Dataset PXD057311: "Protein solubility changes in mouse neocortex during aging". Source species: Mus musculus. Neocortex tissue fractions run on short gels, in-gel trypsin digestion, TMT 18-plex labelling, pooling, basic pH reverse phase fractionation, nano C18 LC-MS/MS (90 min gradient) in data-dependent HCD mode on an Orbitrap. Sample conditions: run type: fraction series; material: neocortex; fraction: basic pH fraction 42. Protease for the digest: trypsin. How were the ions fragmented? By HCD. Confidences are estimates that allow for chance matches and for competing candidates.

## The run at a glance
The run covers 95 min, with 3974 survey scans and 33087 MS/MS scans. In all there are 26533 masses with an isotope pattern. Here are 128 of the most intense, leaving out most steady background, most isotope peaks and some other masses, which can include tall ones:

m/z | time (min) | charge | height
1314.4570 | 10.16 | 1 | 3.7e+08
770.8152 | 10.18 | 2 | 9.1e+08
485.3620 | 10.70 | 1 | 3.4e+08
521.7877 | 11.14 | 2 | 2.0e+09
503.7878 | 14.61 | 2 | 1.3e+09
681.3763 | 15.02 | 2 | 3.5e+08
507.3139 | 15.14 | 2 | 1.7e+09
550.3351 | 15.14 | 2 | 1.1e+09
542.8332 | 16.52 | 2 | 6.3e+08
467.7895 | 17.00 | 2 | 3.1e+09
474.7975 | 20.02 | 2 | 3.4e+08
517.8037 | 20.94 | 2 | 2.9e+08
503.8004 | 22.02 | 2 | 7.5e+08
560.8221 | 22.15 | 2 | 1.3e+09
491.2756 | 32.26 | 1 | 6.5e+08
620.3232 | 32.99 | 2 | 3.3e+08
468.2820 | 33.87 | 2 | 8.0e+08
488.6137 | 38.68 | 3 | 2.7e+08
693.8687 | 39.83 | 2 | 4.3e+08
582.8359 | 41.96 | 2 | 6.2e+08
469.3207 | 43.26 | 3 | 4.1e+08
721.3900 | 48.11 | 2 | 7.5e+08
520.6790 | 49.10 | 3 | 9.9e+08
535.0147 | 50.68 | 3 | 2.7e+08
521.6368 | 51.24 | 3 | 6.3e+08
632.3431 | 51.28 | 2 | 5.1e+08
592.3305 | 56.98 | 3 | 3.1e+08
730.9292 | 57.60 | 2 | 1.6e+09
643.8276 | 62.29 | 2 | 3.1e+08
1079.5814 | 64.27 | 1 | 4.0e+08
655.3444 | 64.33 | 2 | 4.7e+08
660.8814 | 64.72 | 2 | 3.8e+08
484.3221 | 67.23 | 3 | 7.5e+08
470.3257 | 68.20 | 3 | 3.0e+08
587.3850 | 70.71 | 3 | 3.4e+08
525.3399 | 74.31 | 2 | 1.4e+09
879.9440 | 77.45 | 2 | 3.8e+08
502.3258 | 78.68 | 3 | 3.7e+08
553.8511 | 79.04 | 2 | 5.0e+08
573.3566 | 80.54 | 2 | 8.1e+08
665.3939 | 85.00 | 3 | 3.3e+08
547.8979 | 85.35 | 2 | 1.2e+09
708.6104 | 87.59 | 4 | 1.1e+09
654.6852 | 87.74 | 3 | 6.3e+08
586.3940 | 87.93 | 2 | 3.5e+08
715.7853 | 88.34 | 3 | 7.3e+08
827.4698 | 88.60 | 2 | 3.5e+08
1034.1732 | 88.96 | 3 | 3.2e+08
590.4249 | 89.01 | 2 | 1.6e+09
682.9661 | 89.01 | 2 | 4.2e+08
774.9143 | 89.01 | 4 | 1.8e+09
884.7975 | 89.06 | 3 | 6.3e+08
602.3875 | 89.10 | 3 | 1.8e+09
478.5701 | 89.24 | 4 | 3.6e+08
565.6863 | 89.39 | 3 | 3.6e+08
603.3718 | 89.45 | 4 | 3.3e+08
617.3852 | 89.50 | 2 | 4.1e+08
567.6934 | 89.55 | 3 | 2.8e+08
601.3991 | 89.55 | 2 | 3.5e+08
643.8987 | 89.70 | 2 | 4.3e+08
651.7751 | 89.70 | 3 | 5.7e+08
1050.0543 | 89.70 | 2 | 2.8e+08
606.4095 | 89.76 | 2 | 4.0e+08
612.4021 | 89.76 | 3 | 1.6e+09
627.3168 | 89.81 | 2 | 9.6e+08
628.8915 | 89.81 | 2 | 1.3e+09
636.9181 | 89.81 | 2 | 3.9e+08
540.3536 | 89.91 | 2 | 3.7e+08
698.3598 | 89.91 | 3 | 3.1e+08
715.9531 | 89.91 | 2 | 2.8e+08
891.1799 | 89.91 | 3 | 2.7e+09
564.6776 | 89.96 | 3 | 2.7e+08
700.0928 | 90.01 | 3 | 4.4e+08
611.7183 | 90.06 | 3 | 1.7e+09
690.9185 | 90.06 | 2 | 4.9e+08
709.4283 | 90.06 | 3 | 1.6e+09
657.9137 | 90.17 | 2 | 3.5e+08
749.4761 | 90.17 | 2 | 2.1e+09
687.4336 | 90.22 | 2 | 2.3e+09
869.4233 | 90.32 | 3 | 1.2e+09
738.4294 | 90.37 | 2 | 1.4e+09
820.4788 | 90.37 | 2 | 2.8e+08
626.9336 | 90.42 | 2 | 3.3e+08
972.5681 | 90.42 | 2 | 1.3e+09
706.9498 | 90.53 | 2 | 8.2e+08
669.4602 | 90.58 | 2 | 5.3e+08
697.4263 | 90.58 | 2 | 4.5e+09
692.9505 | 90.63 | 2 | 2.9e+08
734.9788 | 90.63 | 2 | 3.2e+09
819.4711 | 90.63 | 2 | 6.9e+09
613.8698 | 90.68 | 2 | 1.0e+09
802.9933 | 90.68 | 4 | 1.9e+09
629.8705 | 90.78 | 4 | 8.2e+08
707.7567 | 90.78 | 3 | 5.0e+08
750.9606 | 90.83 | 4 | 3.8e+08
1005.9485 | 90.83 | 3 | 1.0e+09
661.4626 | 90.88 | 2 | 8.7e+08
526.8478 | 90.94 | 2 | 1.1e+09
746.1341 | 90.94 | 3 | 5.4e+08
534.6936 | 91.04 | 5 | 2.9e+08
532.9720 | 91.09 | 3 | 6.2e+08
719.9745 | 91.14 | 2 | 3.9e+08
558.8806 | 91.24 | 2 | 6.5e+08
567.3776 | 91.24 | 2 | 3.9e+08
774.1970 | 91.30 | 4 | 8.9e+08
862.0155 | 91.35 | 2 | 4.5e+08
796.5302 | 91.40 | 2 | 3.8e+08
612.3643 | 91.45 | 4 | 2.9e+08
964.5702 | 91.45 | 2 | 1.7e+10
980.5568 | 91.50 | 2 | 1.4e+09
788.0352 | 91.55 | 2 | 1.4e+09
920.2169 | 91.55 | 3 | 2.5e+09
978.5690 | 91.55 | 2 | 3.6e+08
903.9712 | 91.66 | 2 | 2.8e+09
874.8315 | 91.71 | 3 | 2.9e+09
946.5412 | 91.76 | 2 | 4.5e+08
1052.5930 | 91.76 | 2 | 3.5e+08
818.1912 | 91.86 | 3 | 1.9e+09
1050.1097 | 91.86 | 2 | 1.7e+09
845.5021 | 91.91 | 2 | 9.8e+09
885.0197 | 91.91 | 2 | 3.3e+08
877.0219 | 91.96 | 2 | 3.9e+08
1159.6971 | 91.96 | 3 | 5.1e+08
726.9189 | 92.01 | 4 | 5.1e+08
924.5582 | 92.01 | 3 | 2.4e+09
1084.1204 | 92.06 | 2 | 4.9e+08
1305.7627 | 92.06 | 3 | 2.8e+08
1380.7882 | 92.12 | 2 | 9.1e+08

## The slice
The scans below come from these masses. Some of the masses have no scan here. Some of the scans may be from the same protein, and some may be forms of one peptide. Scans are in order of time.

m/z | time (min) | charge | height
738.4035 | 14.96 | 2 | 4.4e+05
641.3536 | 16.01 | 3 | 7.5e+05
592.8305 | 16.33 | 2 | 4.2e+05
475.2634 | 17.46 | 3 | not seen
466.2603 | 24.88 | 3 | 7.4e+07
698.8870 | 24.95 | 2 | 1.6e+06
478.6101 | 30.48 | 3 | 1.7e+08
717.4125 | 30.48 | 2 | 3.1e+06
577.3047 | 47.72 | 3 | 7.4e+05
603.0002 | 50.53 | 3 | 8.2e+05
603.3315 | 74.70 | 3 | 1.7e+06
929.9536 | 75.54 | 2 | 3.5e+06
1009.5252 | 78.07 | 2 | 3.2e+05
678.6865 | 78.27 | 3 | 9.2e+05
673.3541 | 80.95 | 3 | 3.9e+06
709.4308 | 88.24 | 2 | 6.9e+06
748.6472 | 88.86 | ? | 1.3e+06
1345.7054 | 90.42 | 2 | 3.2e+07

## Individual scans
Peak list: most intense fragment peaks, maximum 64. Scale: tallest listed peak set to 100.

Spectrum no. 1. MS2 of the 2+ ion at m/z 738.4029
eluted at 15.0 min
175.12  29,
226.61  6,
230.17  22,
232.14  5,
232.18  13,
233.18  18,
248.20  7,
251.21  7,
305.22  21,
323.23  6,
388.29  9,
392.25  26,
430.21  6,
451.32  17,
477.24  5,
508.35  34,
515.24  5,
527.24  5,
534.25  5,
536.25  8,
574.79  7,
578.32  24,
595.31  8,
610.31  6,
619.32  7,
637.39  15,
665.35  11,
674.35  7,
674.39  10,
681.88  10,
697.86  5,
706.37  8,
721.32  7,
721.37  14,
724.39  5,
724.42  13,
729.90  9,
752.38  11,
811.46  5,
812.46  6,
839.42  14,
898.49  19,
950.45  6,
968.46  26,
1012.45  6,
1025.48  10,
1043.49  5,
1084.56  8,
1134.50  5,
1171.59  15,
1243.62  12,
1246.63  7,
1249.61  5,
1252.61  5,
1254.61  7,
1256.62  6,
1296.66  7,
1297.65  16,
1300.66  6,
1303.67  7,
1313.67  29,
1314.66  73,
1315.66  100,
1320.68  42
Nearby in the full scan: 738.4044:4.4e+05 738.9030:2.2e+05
Candidate: (+304.21)-SGESSSEGK(+304.21) (99%)
Peak identities: 305.22 -> intact tag, 392.25 -> b1, 451.32 -> y1, 508.35 -> y2, 578.32 -> b3, 637.39 -> y3, 665.35 -> b4, 724.39 -> a5, 724.42 -> y4, 752.38 -> b5, 811.46 -> y5, 812.46 -> y5 iso1, 839.42 -> b6, 898.49 -> y6, 950.45 -> b7-H2O, 968.46 -> b7, 1025.48 -> b8, 1084.56 -> y8

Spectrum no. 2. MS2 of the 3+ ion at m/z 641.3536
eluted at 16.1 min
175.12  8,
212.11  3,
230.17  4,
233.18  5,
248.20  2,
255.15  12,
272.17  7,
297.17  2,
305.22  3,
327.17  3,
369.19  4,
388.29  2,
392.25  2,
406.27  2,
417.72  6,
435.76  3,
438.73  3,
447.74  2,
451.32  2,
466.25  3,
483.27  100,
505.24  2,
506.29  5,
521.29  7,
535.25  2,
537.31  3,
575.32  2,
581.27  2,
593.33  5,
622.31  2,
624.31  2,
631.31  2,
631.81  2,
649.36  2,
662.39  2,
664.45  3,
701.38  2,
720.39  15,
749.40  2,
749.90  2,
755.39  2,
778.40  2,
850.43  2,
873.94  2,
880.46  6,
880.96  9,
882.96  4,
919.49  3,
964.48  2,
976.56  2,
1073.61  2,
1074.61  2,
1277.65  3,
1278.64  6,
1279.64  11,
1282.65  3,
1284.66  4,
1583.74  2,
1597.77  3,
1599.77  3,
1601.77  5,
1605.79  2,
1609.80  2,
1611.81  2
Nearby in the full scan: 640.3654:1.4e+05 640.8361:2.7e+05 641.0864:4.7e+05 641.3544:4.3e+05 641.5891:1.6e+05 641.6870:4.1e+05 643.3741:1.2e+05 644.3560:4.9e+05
Candidate: (+304.21)-TDQENK(+304.21)DPNPR (99%)
Peak identities: 175.12 -> y1, 212.11 -> internal PN, 255.15 -> y2-NH3, 272.17 -> y2, 305.22 -> intact tag, 369.19 -> y3-NH3, 406.27 -> b1, 466.25 -> y4-NH3, 483.27 -> y4, 521.29 -> b2, 581.27 -> y5-NH3, 649.36 -> b3, 662.39 -> internal NK(+304.21)D, 701.38 -> y9++, 720.39 -> b7++, 778.40 -> b4

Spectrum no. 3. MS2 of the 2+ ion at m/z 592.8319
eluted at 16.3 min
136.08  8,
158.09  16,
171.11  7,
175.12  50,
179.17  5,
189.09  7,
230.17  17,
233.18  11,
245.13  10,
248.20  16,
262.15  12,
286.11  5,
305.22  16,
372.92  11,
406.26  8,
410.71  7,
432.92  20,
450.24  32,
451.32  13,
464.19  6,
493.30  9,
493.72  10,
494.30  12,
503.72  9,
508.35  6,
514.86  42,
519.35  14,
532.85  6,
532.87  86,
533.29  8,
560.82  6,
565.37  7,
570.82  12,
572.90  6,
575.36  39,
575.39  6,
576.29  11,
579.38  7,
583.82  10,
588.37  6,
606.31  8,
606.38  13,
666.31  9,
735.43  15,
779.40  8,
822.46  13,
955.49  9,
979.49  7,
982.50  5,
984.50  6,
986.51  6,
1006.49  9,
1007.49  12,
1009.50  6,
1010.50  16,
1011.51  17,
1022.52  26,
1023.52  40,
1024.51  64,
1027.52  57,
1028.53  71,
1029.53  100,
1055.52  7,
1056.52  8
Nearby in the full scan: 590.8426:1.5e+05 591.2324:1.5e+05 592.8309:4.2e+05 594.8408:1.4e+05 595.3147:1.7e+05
Candidate: (+304.21)-TISESTSR (99%)
Peak identities: 158.09 -> y1-NH3, 175.12 -> y1, 245.13 -> y2-NH3, 262.15 -> y2, 305.22 -> intact tag, 406.26 -> b1, 450.24 -> y4, 519.35 -> b2, 583.82 -> precursor-H2O++, 588.37 -> b3-H2O, 606.38 -> b3, 666.31 -> y6, 735.43 -> b4, 779.40 -> y7, 822.46 -> b5

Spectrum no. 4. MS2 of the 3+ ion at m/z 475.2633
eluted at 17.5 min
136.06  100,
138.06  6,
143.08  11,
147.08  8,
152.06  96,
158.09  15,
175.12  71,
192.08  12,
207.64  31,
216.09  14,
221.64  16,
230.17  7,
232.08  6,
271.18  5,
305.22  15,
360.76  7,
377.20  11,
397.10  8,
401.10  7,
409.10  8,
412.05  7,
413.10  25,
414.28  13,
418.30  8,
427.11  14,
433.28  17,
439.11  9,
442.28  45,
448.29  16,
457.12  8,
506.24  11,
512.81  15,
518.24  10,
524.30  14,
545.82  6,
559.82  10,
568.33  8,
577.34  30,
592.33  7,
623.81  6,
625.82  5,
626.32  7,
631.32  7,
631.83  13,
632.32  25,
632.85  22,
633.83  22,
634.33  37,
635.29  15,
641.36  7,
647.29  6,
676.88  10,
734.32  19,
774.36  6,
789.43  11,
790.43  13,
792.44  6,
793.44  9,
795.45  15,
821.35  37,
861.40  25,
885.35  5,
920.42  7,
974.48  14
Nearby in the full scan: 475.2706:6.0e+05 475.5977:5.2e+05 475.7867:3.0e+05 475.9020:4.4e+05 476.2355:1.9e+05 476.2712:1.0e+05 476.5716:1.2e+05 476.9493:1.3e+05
Candidate: (+304.21)-QISREEAMR (99%)
Peak identities: 158.09 -> y1-NH3, 175.12 -> y1, 305.22 -> intact tag, 377.20 -> y3, 433.28 -> b1, 506.24 -> y4, 524.30 -> b6++, 559.82 -> b7++, 635.29 -> y5, 774.36 -> y6-NH3, 861.40 -> y7-NH3, 974.48 -> y8-NH3

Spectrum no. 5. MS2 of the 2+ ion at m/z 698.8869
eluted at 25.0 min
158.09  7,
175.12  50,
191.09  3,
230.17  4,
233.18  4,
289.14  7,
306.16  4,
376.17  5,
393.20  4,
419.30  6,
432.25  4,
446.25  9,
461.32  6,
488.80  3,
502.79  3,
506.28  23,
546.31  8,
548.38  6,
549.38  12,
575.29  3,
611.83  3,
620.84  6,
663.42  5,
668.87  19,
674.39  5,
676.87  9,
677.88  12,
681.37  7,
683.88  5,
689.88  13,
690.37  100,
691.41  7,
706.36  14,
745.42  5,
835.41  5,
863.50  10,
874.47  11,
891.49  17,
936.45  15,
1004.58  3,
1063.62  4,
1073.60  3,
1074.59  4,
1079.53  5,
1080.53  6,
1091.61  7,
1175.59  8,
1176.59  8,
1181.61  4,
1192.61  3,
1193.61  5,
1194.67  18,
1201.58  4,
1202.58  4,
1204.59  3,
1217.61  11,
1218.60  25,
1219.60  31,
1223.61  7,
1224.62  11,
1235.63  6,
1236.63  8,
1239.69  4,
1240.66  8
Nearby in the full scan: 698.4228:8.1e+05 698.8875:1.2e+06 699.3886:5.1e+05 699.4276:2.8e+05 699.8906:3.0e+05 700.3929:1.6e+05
Candidate: (+304.21)-RTEAELSMR (99%)
Peak identities: 158.09 -> y1-NH3, 175.12 -> y1, 289.14 -> y2-NH3, 306.16 -> y2, 376.17 -> y3-NH3, 393.20 -> y3, 446.25 -> b5++, 461.32 -> b1, 502.79 -> b6++, 506.28 -> y4, 546.31 -> b7++, 611.83 -> b8++, 663.42 -> a3, 674.39 -> b3-NH3, 689.88 -> precursor-H2O++, 690.37 -> precursor-NH3++, 691.41 -> b3, 706.36 -> y6, 745.42 -> b4-NH3, 835.41 -> y7, 863.50 -> a5, 874.47 -> b5-NH3, 891.49 -> b5, 936.45 -> y8, 1004.58 -> b6, 1063.62 -> a7, 1073.60 -> b7-H2O, 1074.59 -> b7-NH3, 1091.61 -> b7

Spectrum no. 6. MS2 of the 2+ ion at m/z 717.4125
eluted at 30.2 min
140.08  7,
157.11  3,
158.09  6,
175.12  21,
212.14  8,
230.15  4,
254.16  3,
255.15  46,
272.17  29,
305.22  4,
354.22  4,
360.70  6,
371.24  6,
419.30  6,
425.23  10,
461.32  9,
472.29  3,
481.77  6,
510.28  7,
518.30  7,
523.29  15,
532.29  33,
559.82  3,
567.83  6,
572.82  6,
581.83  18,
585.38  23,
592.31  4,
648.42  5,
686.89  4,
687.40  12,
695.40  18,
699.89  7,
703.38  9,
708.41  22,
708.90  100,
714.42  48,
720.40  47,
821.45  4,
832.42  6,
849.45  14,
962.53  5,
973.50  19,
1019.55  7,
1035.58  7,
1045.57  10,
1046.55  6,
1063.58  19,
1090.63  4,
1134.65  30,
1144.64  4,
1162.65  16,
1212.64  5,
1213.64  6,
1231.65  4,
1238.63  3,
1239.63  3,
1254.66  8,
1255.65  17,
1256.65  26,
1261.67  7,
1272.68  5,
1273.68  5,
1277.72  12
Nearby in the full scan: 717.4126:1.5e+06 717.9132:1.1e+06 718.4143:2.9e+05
Candidate: (+304.21)-RGSDELTVPR (99%)
Peak identities: 157.11 -> y1-H2O, 158.09 -> y1-NH3, 175.12 -> y1, 254.16 -> y2-H2O, 255.15 -> y2-NH3, 272.17 -> y2, 305.22 -> intact tag, 354.22 -> y3-NH3, 371.24 -> y3, 425.23 -> b5++, 461.32 -> b1, 472.29 -> y4, 481.77 -> b6++, 523.29 -> b7-H2O++, 532.29 -> b7++, 572.82 -> b8-H2O++, 581.83 -> b8++, 585.38 -> y5, 703.38 -> b4-NH3, 708.41 -> precursor-H2O++, 708.90 -> precursor-NH3++, 714.42 -> y6, 720.40 -> b4, 821.45 -> a5, 832.42 -> b5-NH3, 849.45 -> b5, 962.53 -> b6, 973.50 -> y9, 1035.58 -> a7, 1045.57 -> b7-H2O, 1046.55 -> b7-NH3, 1063.58 -> b7, 1134.65 -> a8, 1144.64 -> b8-H2O, 1162.65 -> b8

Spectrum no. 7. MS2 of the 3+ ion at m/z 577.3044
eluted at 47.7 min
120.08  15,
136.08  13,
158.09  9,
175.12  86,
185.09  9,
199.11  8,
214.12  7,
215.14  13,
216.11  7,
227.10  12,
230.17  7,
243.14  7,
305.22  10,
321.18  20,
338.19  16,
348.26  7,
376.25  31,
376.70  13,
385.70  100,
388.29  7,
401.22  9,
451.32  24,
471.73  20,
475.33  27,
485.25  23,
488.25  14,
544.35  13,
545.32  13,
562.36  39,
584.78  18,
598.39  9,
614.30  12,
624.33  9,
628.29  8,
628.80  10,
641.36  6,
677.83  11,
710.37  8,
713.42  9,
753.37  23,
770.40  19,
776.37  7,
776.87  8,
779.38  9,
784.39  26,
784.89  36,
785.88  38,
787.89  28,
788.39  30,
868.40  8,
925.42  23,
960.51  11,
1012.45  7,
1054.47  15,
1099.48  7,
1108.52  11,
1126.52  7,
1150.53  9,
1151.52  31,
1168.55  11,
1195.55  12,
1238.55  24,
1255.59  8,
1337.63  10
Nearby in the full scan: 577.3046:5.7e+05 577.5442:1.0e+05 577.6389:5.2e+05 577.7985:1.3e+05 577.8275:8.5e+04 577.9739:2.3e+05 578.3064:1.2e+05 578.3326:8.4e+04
Candidate: (+304.21)-AVSPEGDERFYR (99%)
Peak identities: 120.08 -> imm F, 136.08 -> imm Y, 158.09 -> y1-NH3, 175.12 -> y1, 185.09 -> internal SP, 199.11 -> internal PE-CO, 227.10 -> internal PE, 305.22 -> intact tag, 321.18 -> y4++, 338.19 -> y2, 348.26 -> a1, 376.25 -> b1, 376.70 -> y5-H2O++, 385.70 -> y5++, 471.73 -> y7++, 475.33 -> b2, 485.25 -> y3, 544.35 -> b3-H2O, 562.36 -> b3, 584.78 -> y9++, 624.33 -> y4-NH3, 628.29 -> y10++, 628.80 -> y10++ iso1, 641.36 -> y4, 677.83 -> y11++, 753.37 -> y5-NH3, 770.40 -> y5, 868.40 -> y6-NH3, 925.42 -> y7-NH3, 960.51 -> b7, 1054.47 -> y8-NH3, 1150.53 -> y9-H2O, 1151.52 -> y9-NH3, 1168.55 -> y9, 1238.55 -> y10-NH3, 1255.59 -> y10, 1337.63 -> y11-NH3

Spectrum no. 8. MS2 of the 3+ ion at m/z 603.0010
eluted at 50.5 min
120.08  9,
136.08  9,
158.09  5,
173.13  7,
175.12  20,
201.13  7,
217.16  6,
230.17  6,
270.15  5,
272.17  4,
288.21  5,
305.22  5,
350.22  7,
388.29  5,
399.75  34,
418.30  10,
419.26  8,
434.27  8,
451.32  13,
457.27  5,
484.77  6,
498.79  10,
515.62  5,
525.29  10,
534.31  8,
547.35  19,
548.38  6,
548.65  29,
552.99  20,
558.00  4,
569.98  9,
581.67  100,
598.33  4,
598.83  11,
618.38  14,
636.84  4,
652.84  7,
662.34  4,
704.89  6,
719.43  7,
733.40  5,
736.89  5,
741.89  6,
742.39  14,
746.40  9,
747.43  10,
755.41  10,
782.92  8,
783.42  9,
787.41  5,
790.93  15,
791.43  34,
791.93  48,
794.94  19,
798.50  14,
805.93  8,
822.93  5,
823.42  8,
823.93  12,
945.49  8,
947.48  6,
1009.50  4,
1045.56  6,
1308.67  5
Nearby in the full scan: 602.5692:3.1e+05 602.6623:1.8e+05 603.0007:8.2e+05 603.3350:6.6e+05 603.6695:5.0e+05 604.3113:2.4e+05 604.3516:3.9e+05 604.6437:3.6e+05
Candidate: (+304.21)-LEAEM(+15.99)DRRPATVV (99%)
Peak identities: 217.16 -> y2, 305.22 -> intact tag, 399.75 -> y7++, 418.30 -> b1, 457.27 -> y8++, 547.35 -> b2, 581.67 -> precursor-CH4SO+++, 618.38 -> b3, 652.84 -> b8-NH3++, 719.43 -> a4, 736.89 -> b10-NH3++, 747.43 -> b4, 787.41 -> b11-NH3++, 798.50 -> y7, 945.49 -> b6-CH4SO, 1009.50 -> b6

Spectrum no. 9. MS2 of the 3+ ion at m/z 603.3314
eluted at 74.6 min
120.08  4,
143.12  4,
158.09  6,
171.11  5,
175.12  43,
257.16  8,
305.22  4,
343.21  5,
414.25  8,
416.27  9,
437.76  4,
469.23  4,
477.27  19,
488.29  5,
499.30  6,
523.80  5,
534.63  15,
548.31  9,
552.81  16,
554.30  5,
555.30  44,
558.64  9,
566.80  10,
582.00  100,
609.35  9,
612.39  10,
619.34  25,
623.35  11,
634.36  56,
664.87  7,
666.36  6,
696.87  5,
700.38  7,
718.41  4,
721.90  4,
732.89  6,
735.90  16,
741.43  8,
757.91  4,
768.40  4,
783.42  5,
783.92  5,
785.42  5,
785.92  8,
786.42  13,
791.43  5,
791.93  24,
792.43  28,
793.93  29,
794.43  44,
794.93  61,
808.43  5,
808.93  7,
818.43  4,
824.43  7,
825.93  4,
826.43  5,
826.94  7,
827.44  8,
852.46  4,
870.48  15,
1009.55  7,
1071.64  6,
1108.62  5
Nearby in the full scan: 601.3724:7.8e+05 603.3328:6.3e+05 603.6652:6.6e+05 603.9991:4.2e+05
Candidate: (+304.21)-GDAAVREELM(+15.99)AAVR (99%)
Peak identities: 158.09 -> y1-NH3, 175.12 -> y1, 257.16 -> y2-NH3, 305.22 -> intact tag, 416.27 -> y4, 437.76 -> b6++, 477.27 -> b2, 499.30 -> y5-CH4SO, 548.31 -> b3, 566.80 -> b8++, 582.00 -> precursor-CH4SO+++, 612.39 -> y6-CH4SO, 619.34 -> b4, 623.35 -> b9++, 634.36 -> y12-CH4SO++, 666.36 -> y12++, 696.87 -> b10++, 718.41 -> b5, 741.43 -> y7-CH4SO, 808.43 -> b13-H2O++, 808.93 -> b13-NH3++, 870.48 -> y8-CH4SO

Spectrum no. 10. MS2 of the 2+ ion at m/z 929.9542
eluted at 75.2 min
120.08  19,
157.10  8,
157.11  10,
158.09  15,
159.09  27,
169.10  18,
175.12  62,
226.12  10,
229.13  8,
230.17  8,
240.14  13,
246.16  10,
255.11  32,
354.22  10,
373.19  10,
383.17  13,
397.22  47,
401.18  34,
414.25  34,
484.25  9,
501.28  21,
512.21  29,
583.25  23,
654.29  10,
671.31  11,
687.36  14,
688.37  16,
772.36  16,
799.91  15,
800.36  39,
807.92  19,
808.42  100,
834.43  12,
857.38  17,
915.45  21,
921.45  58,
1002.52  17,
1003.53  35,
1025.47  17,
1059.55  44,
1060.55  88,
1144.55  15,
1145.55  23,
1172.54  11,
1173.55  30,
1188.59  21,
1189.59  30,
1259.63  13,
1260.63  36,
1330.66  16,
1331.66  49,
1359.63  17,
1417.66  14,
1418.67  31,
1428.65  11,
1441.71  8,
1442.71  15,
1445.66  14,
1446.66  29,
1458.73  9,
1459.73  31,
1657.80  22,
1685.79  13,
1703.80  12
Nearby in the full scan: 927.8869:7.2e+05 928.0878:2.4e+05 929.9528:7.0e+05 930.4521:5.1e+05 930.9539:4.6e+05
Candidate: (+42.01)-SDRQAAEGPAFWSPAAR (99%)
Peak identities: 120.08 -> imm F, 157.11 -> y1-H2O, 158.09 -> y1-NH3, 159.09 -> imm W, 169.10 -> internal PA, 175.12 -> y1, 226.12 -> internal GPA, 229.13 -> y2-NH3, 240.14 -> internal PAA, 246.16 -> y2, 373.19 -> a3, 383.17 -> b3-H2O, 397.22 -> y4-NH3, 401.18 -> b3, 414.25 -> y4, 484.25 -> y5-NH3, 501.28 -> y5, 512.21 -> b4-NH3, 583.25 -> b5-NH3, 654.29 -> b6-NH3, 671.31 -> b6, 687.36 -> y6, 772.36 -> a7, 800.36 -> b7, 807.92 -> y15++, 834.43 -> y7, 857.38 -> b8, 1002.52 -> y9, 1025.47 -> b10, 1059.55 -> y10, 1144.55 -> a11, 1172.54 -> b11, 1188.59 -> y11, 1189.59 -> y11 iso1, 1259.63 -> y12, 1330.66 -> y13, 1417.66 -> a13, 1445.66 -> b13, 1458.73 -> y14

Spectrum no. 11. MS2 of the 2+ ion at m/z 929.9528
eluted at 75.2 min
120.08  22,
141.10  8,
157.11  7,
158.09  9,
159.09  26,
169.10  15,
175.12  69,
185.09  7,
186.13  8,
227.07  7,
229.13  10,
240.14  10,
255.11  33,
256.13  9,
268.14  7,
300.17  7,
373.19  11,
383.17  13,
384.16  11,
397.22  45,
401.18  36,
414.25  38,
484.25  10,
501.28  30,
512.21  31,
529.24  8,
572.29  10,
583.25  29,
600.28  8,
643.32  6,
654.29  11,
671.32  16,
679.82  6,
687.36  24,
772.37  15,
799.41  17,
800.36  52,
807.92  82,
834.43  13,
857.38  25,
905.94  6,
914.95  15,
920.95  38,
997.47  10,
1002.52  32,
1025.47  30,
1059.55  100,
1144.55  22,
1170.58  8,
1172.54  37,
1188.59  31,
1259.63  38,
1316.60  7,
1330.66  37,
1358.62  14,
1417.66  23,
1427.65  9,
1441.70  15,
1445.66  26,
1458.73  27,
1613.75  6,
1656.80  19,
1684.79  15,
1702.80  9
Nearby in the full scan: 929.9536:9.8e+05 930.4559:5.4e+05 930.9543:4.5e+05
The same precursor as scan 10 and at about the same time. Recurring here: that scan's y7, y9, y10, y11, y12, y13, y14 and y15++.
Candidate: (+42.01)-SDRQAAEGPAFWSPAAR (99%)
Peak identities: 120.08 -> imm F, 141.10 -> internal PA-CO, 157.11 -> y1-H2O, 158.09 -> y1-NH3, 159.09 -> imm W, 169.10 -> internal PA, 175.12 -> y1, 185.09 -> internal SP, 227.07 -> b2-H2O, 229.13 -> y2-NH3, 240.14 -> internal PAA, 256.13 -> internal SPA, 300.17 -> y3-NH3, 373.19 -> a3, 383.17 -> b3-H2O, 384.16 -> b3-NH3, 397.22 -> y4-NH3, 401.18 -> b3, 414.25 -> y4, 484.25 -> y5-NH3, 501.28 -> y5, 512.21 -> b4-NH3, 529.24 -> b4, 572.29 -> a5, 583.25 -> b5-NH3, 600.28 -> b5, 643.32 -> a6, 654.29 -> b6-NH3, 671.32 -> b6, 679.82 -> b12++, 687.36 -> y6, 772.37 -> a7, 799.41 -> y15-NH3++, 800.36 -> b7, 807.92 -> y15++, 834.43 -> y7, 857.38 -> b8, 920.95 -> precursor-H2O++, 997.47 -> a10, 1002.52 -> y9, 1025.47 -> b10, 1059.55 -> y10, 1144.55 -> a11, 1170.58 -> y11-H2O, 1172.54 -> b11, 1188.59 -> y11, 1259.63 -> y12, 1330.66 -> y13, 1358.62 -> b12, 1417.66 -> a13, 1427.65 -> b13-H2O, 1441.70 -> y14-NH3, 1445.66 -> b13, 1458.73 -> y14, 1613.75 -> b15, 1656.80 -> a16, 1684.79 -> b16

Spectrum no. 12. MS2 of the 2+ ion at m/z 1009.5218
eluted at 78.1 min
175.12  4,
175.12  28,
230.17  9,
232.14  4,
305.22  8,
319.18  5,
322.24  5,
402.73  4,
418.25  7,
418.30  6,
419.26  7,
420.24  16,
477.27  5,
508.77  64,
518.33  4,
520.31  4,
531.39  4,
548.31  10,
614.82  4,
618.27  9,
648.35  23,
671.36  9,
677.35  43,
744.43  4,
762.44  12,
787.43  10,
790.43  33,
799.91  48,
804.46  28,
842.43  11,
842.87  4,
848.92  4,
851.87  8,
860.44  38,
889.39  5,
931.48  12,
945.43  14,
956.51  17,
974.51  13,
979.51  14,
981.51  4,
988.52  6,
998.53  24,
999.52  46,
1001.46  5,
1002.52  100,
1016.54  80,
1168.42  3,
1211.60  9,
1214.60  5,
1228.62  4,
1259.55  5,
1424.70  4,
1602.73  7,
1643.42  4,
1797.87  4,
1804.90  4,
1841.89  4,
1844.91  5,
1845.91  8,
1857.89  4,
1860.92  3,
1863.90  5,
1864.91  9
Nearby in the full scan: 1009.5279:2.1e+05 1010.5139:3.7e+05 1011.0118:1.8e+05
Candidate: (+304.21)-DGAELPDPDRMVVSGR (90%)
Peak identities: 175.12 -> y1, 232.14 -> y2, 305.22 -> intact tag, 319.18 -> y3, 418.25 -> y4, 420.24 -> b1, 477.27 -> b2, 508.77 -> y9++, 520.31 -> a3, 548.31 -> b3, 614.82 -> y11++, 648.35 -> y6, 671.36 -> y12++, 677.35 -> b4, 762.44 -> a5, 787.43 -> y7-NH3, 790.43 -> b5, 799.91 -> y15++, 804.46 -> y7, 974.51 -> a7, 998.53 -> y9-H2O, 999.52 -> y9-NH3, 1002.52 -> b7, 1016.54 -> y9, 1211.60 -> y11-NH3, 1214.60 -> b9, 1228.62 -> y11

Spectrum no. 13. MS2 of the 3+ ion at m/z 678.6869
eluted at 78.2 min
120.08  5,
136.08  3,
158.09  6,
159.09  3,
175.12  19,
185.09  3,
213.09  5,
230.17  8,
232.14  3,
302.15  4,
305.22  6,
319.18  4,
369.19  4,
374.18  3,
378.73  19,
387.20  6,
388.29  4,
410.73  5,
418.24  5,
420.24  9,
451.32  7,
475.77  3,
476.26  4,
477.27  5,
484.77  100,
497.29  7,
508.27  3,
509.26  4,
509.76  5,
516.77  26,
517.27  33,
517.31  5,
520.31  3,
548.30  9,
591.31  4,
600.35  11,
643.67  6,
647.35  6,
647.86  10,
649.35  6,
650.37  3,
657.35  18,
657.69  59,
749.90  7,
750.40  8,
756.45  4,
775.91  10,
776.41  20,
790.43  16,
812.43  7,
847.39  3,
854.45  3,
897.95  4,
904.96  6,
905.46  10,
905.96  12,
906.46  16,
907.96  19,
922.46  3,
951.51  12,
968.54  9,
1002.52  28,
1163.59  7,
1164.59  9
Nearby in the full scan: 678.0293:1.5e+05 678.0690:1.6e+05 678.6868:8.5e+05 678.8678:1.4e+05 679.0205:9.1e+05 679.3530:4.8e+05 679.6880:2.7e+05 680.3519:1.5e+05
Compared with scan 12, the neutral mass is about 16.01 Da heavier. The peaks in common include that scan's b2, b3, b5, b7, y1, y2, y3 and y4. Shifted by that mass, divided by the ion's charge: that scan's y9++ to 516.77.
Candidate: (+304.21)-DGAELPDPDRM(+15.99)VVSGR (99%)
Peak identities: 158.09 -> y1-NH3, 175.12 -> y1, 232.14 -> y2, 302.15 -> y3-NH3, 305.22 -> intact tag, 319.18 -> y3, 369.19 -> internal PDR, 378.73 -> y7-CH4SO++, 410.73 -> y7++, 418.24 -> y4, 420.24 -> b1, 477.27 -> b2, 484.77 -> y9-CH4SO++, 516.77 -> y9++, 517.27 -> y9++ iso1, 517.31 -> y5, 520.31 -> a3, 548.30 -> b3, 600.35 -> y6-CH4SO, 657.35 -> precursor-CH4SO+++, 756.45 -> y7-CH4SO, 790.43 -> b5, 968.54 -> y9-CH4SO, 1002.52 -> b7

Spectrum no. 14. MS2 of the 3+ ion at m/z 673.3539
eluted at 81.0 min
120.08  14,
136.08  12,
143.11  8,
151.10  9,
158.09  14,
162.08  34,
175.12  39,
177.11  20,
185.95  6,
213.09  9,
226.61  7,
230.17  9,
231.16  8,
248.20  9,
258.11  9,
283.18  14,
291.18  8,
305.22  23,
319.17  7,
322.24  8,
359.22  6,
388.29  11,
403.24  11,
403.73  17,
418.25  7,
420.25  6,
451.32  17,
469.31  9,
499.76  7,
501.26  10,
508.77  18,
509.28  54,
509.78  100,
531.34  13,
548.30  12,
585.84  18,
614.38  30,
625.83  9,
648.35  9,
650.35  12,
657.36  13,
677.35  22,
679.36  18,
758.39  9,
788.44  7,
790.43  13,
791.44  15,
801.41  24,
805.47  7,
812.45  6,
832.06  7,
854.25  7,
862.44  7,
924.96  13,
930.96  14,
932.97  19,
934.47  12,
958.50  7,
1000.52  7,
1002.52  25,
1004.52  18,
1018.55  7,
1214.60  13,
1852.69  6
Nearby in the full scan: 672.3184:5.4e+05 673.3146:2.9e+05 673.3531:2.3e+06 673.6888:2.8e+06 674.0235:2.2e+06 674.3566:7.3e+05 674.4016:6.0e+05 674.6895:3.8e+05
The same neutral mass as scan 12, at another charge, but 3 min later. The peaks in common include scan 12's b5, b7, b9, y1, y3, y4, y6 and y9++.
Candidate: (+304.21)-DGAELPDPDRMVVSGR (99%)
Peak identities: 158.09 -> y1-NH3, 175.12 -> y1, 258.11 -> internal GAE, 305.22 -> intact tag, 319.17 -> y3, 418.25 -> y4, 420.25 -> b1, 499.76 -> y9-H2O++, 508.77 -> y9++, 548.30 -> b3, 648.35 -> y6, 677.35 -> b4, 790.43 -> b5, 1002.52 -> b7, 1214.60 -> b9

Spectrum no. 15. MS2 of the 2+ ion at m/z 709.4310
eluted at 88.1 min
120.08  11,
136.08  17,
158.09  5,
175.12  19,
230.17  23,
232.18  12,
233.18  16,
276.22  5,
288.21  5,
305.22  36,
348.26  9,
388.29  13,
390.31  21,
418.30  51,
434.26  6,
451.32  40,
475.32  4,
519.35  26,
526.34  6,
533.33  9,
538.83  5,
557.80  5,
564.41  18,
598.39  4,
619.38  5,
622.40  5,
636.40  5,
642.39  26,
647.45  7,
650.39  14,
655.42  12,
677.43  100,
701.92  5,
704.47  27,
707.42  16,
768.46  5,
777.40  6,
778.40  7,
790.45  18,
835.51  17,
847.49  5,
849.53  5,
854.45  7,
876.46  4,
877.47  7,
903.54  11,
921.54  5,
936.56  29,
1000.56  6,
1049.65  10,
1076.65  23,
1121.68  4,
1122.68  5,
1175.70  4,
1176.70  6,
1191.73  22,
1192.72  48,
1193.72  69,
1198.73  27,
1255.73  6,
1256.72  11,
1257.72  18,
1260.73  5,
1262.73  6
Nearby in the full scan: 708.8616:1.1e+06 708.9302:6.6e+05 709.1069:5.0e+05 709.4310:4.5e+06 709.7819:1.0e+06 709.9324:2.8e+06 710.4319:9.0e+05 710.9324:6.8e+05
Candidate: (+304.21)-LTMGM(+15.99)LK(+304.21) (99%)
Peak identities: 305.22 -> intact tag, 390.31 -> a1, 418.30 -> b1, 451.32 -> y1, 519.35 -> b2, 564.41 -> y2, 622.40 -> a3, 647.45 -> y3-CH4SO, 650.39 -> b3, 677.43 -> precursor-CH4SO++, 704.47 -> y4-CH4SO, 707.42 -> b4, 768.46 -> y4, 790.45 -> b5-CH4SO, 835.51 -> y5-CH4SO, 854.45 -> b5, 903.54 -> b6-CH4SO, 936.56 -> y6-CH4SO, 1000.56 -> y6

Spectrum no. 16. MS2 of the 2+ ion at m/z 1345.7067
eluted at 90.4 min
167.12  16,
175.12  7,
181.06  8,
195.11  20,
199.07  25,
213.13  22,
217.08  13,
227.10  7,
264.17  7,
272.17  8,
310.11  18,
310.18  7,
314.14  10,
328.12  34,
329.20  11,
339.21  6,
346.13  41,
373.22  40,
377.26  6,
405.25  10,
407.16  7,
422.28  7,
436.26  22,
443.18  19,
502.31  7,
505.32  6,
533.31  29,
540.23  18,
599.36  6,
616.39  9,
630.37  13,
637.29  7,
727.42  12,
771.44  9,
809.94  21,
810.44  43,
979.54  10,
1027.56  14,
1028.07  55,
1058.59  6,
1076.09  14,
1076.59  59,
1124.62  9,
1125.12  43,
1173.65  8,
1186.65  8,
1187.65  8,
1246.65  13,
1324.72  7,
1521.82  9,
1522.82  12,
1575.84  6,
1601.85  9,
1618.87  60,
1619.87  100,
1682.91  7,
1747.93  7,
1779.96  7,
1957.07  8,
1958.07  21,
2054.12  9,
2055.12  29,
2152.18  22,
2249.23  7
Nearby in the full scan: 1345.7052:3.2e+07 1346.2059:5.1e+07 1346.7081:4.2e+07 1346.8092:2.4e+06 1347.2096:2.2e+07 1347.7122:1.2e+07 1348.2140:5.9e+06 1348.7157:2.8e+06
Candidate: (+42.01)-SSEPPPPPLQPPTHQTSVGLLDTPR (99%)
Peak identities: 175.12 -> y1, 199.07 -> b2-H2O, 217.08 -> b2, 272.17 -> y2, 314.14 -> internal SEP, 328.12 -> b3-H2O, 339.21 -> internal PLQ, 346.13 -> b3, 373.22 -> y3, 405.25 -> internal PPPL, 436.26 -> internal PPLQ, 443.18 -> b4, 502.31 -> internal PPPPL, 533.31 -> internal PPPLQ, 540.23 -> b5, 599.36 -> internal PPPPPL, 630.37 -> internal PPPPLQ, 637.29 -> b6, 771.44 -> y7, 809.94 -> y15++, 1027.56 -> y19++, 1058.59 -> y10, 1076.09 -> y20++, 1124.62 -> y21++, 1186.65 -> y11, 1187.65 -> y11 iso1, 1521.82 -> y14, 1522.82 -> y14 iso1, 1601.85 -> y15-NH3, 1618.87 -> y15, 1619.87 -> y15 iso1, 1957.07 -> y18, 2054.12 -> y19

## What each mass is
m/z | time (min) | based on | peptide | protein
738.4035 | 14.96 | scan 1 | (+304.21)-SGESSSEGK(+304.21) | Ppp1r16b
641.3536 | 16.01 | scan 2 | (+304.21)-TDQENK(+304.21)DPNPR | Ppp1r16b
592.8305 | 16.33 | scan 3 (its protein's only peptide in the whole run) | (+304.21)-TISESTSR | Zc3h13 (rests on one peptide)
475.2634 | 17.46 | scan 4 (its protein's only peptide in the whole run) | (+304.21)-QISREEAMR | Nudt16l1 (rests on one peptide)
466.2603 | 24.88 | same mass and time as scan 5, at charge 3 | (+304.21)-RTEAELSMR | Srcin1
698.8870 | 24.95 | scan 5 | (+304.21)-RTEAELSMR | Srcin1
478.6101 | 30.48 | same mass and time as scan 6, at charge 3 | (+304.21)-RGSDELTVPR | Srcin1
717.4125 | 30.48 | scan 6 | (+304.21)-RGSDELTVPR | Srcin1
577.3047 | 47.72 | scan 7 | (+304.21)-AVSPEGDERFYR | Arhgap32
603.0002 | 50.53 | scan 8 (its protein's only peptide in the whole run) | (+304.21)-LEAEM(+15.99)DRRPATVV | Plcb4 (rests on one peptide)
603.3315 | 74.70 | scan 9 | (+304.21)-GDAAVREELM(+15.99)AAVR | Psmd6
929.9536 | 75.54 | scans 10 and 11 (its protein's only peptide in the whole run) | (+42.01)-SDRQAAEGPAFWSPAAR | Tmed8 (rests on one peptide)
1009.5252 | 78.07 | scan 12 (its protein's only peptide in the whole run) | (+304.21)-DGAELPDPDRMVVSGR | Cadm2 (rests on one peptide)
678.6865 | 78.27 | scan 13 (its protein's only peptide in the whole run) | (+304.21)-DGAELPDPDRM(+15.99)VVSGR | Cadm2 (rests on one peptide)
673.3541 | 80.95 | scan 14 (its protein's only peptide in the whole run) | (+304.21)-DGAELPDPDRMVVSGR | Cadm2 (rests on one peptide)
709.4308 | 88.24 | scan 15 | (+304.21)-LTMGM(+15.99)LK(+304.21) | Srcin1
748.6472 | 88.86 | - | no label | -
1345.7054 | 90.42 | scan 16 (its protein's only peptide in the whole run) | (+42.01)-SSEPPPPPLQPPTHQTSVGLLDTPR | Carhsp1 (rests on one peptide)

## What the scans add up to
- Scans 1 and 2: 2 peptides of Protein phosphatase 1 regulatory inhibitor subunit 16B (Ppp1r16b, Q8VHQ3). These scans cover residues 392-402 and 510-518 of its 568 residues.
- Scans 5, 6 and 15: 3 peptides of SRC kinase signaling inhibitor 1 (Srcin1, A0A571BDG0). These scans cover residues 219-225, 689-697 and 986-995 of its 1225 residues.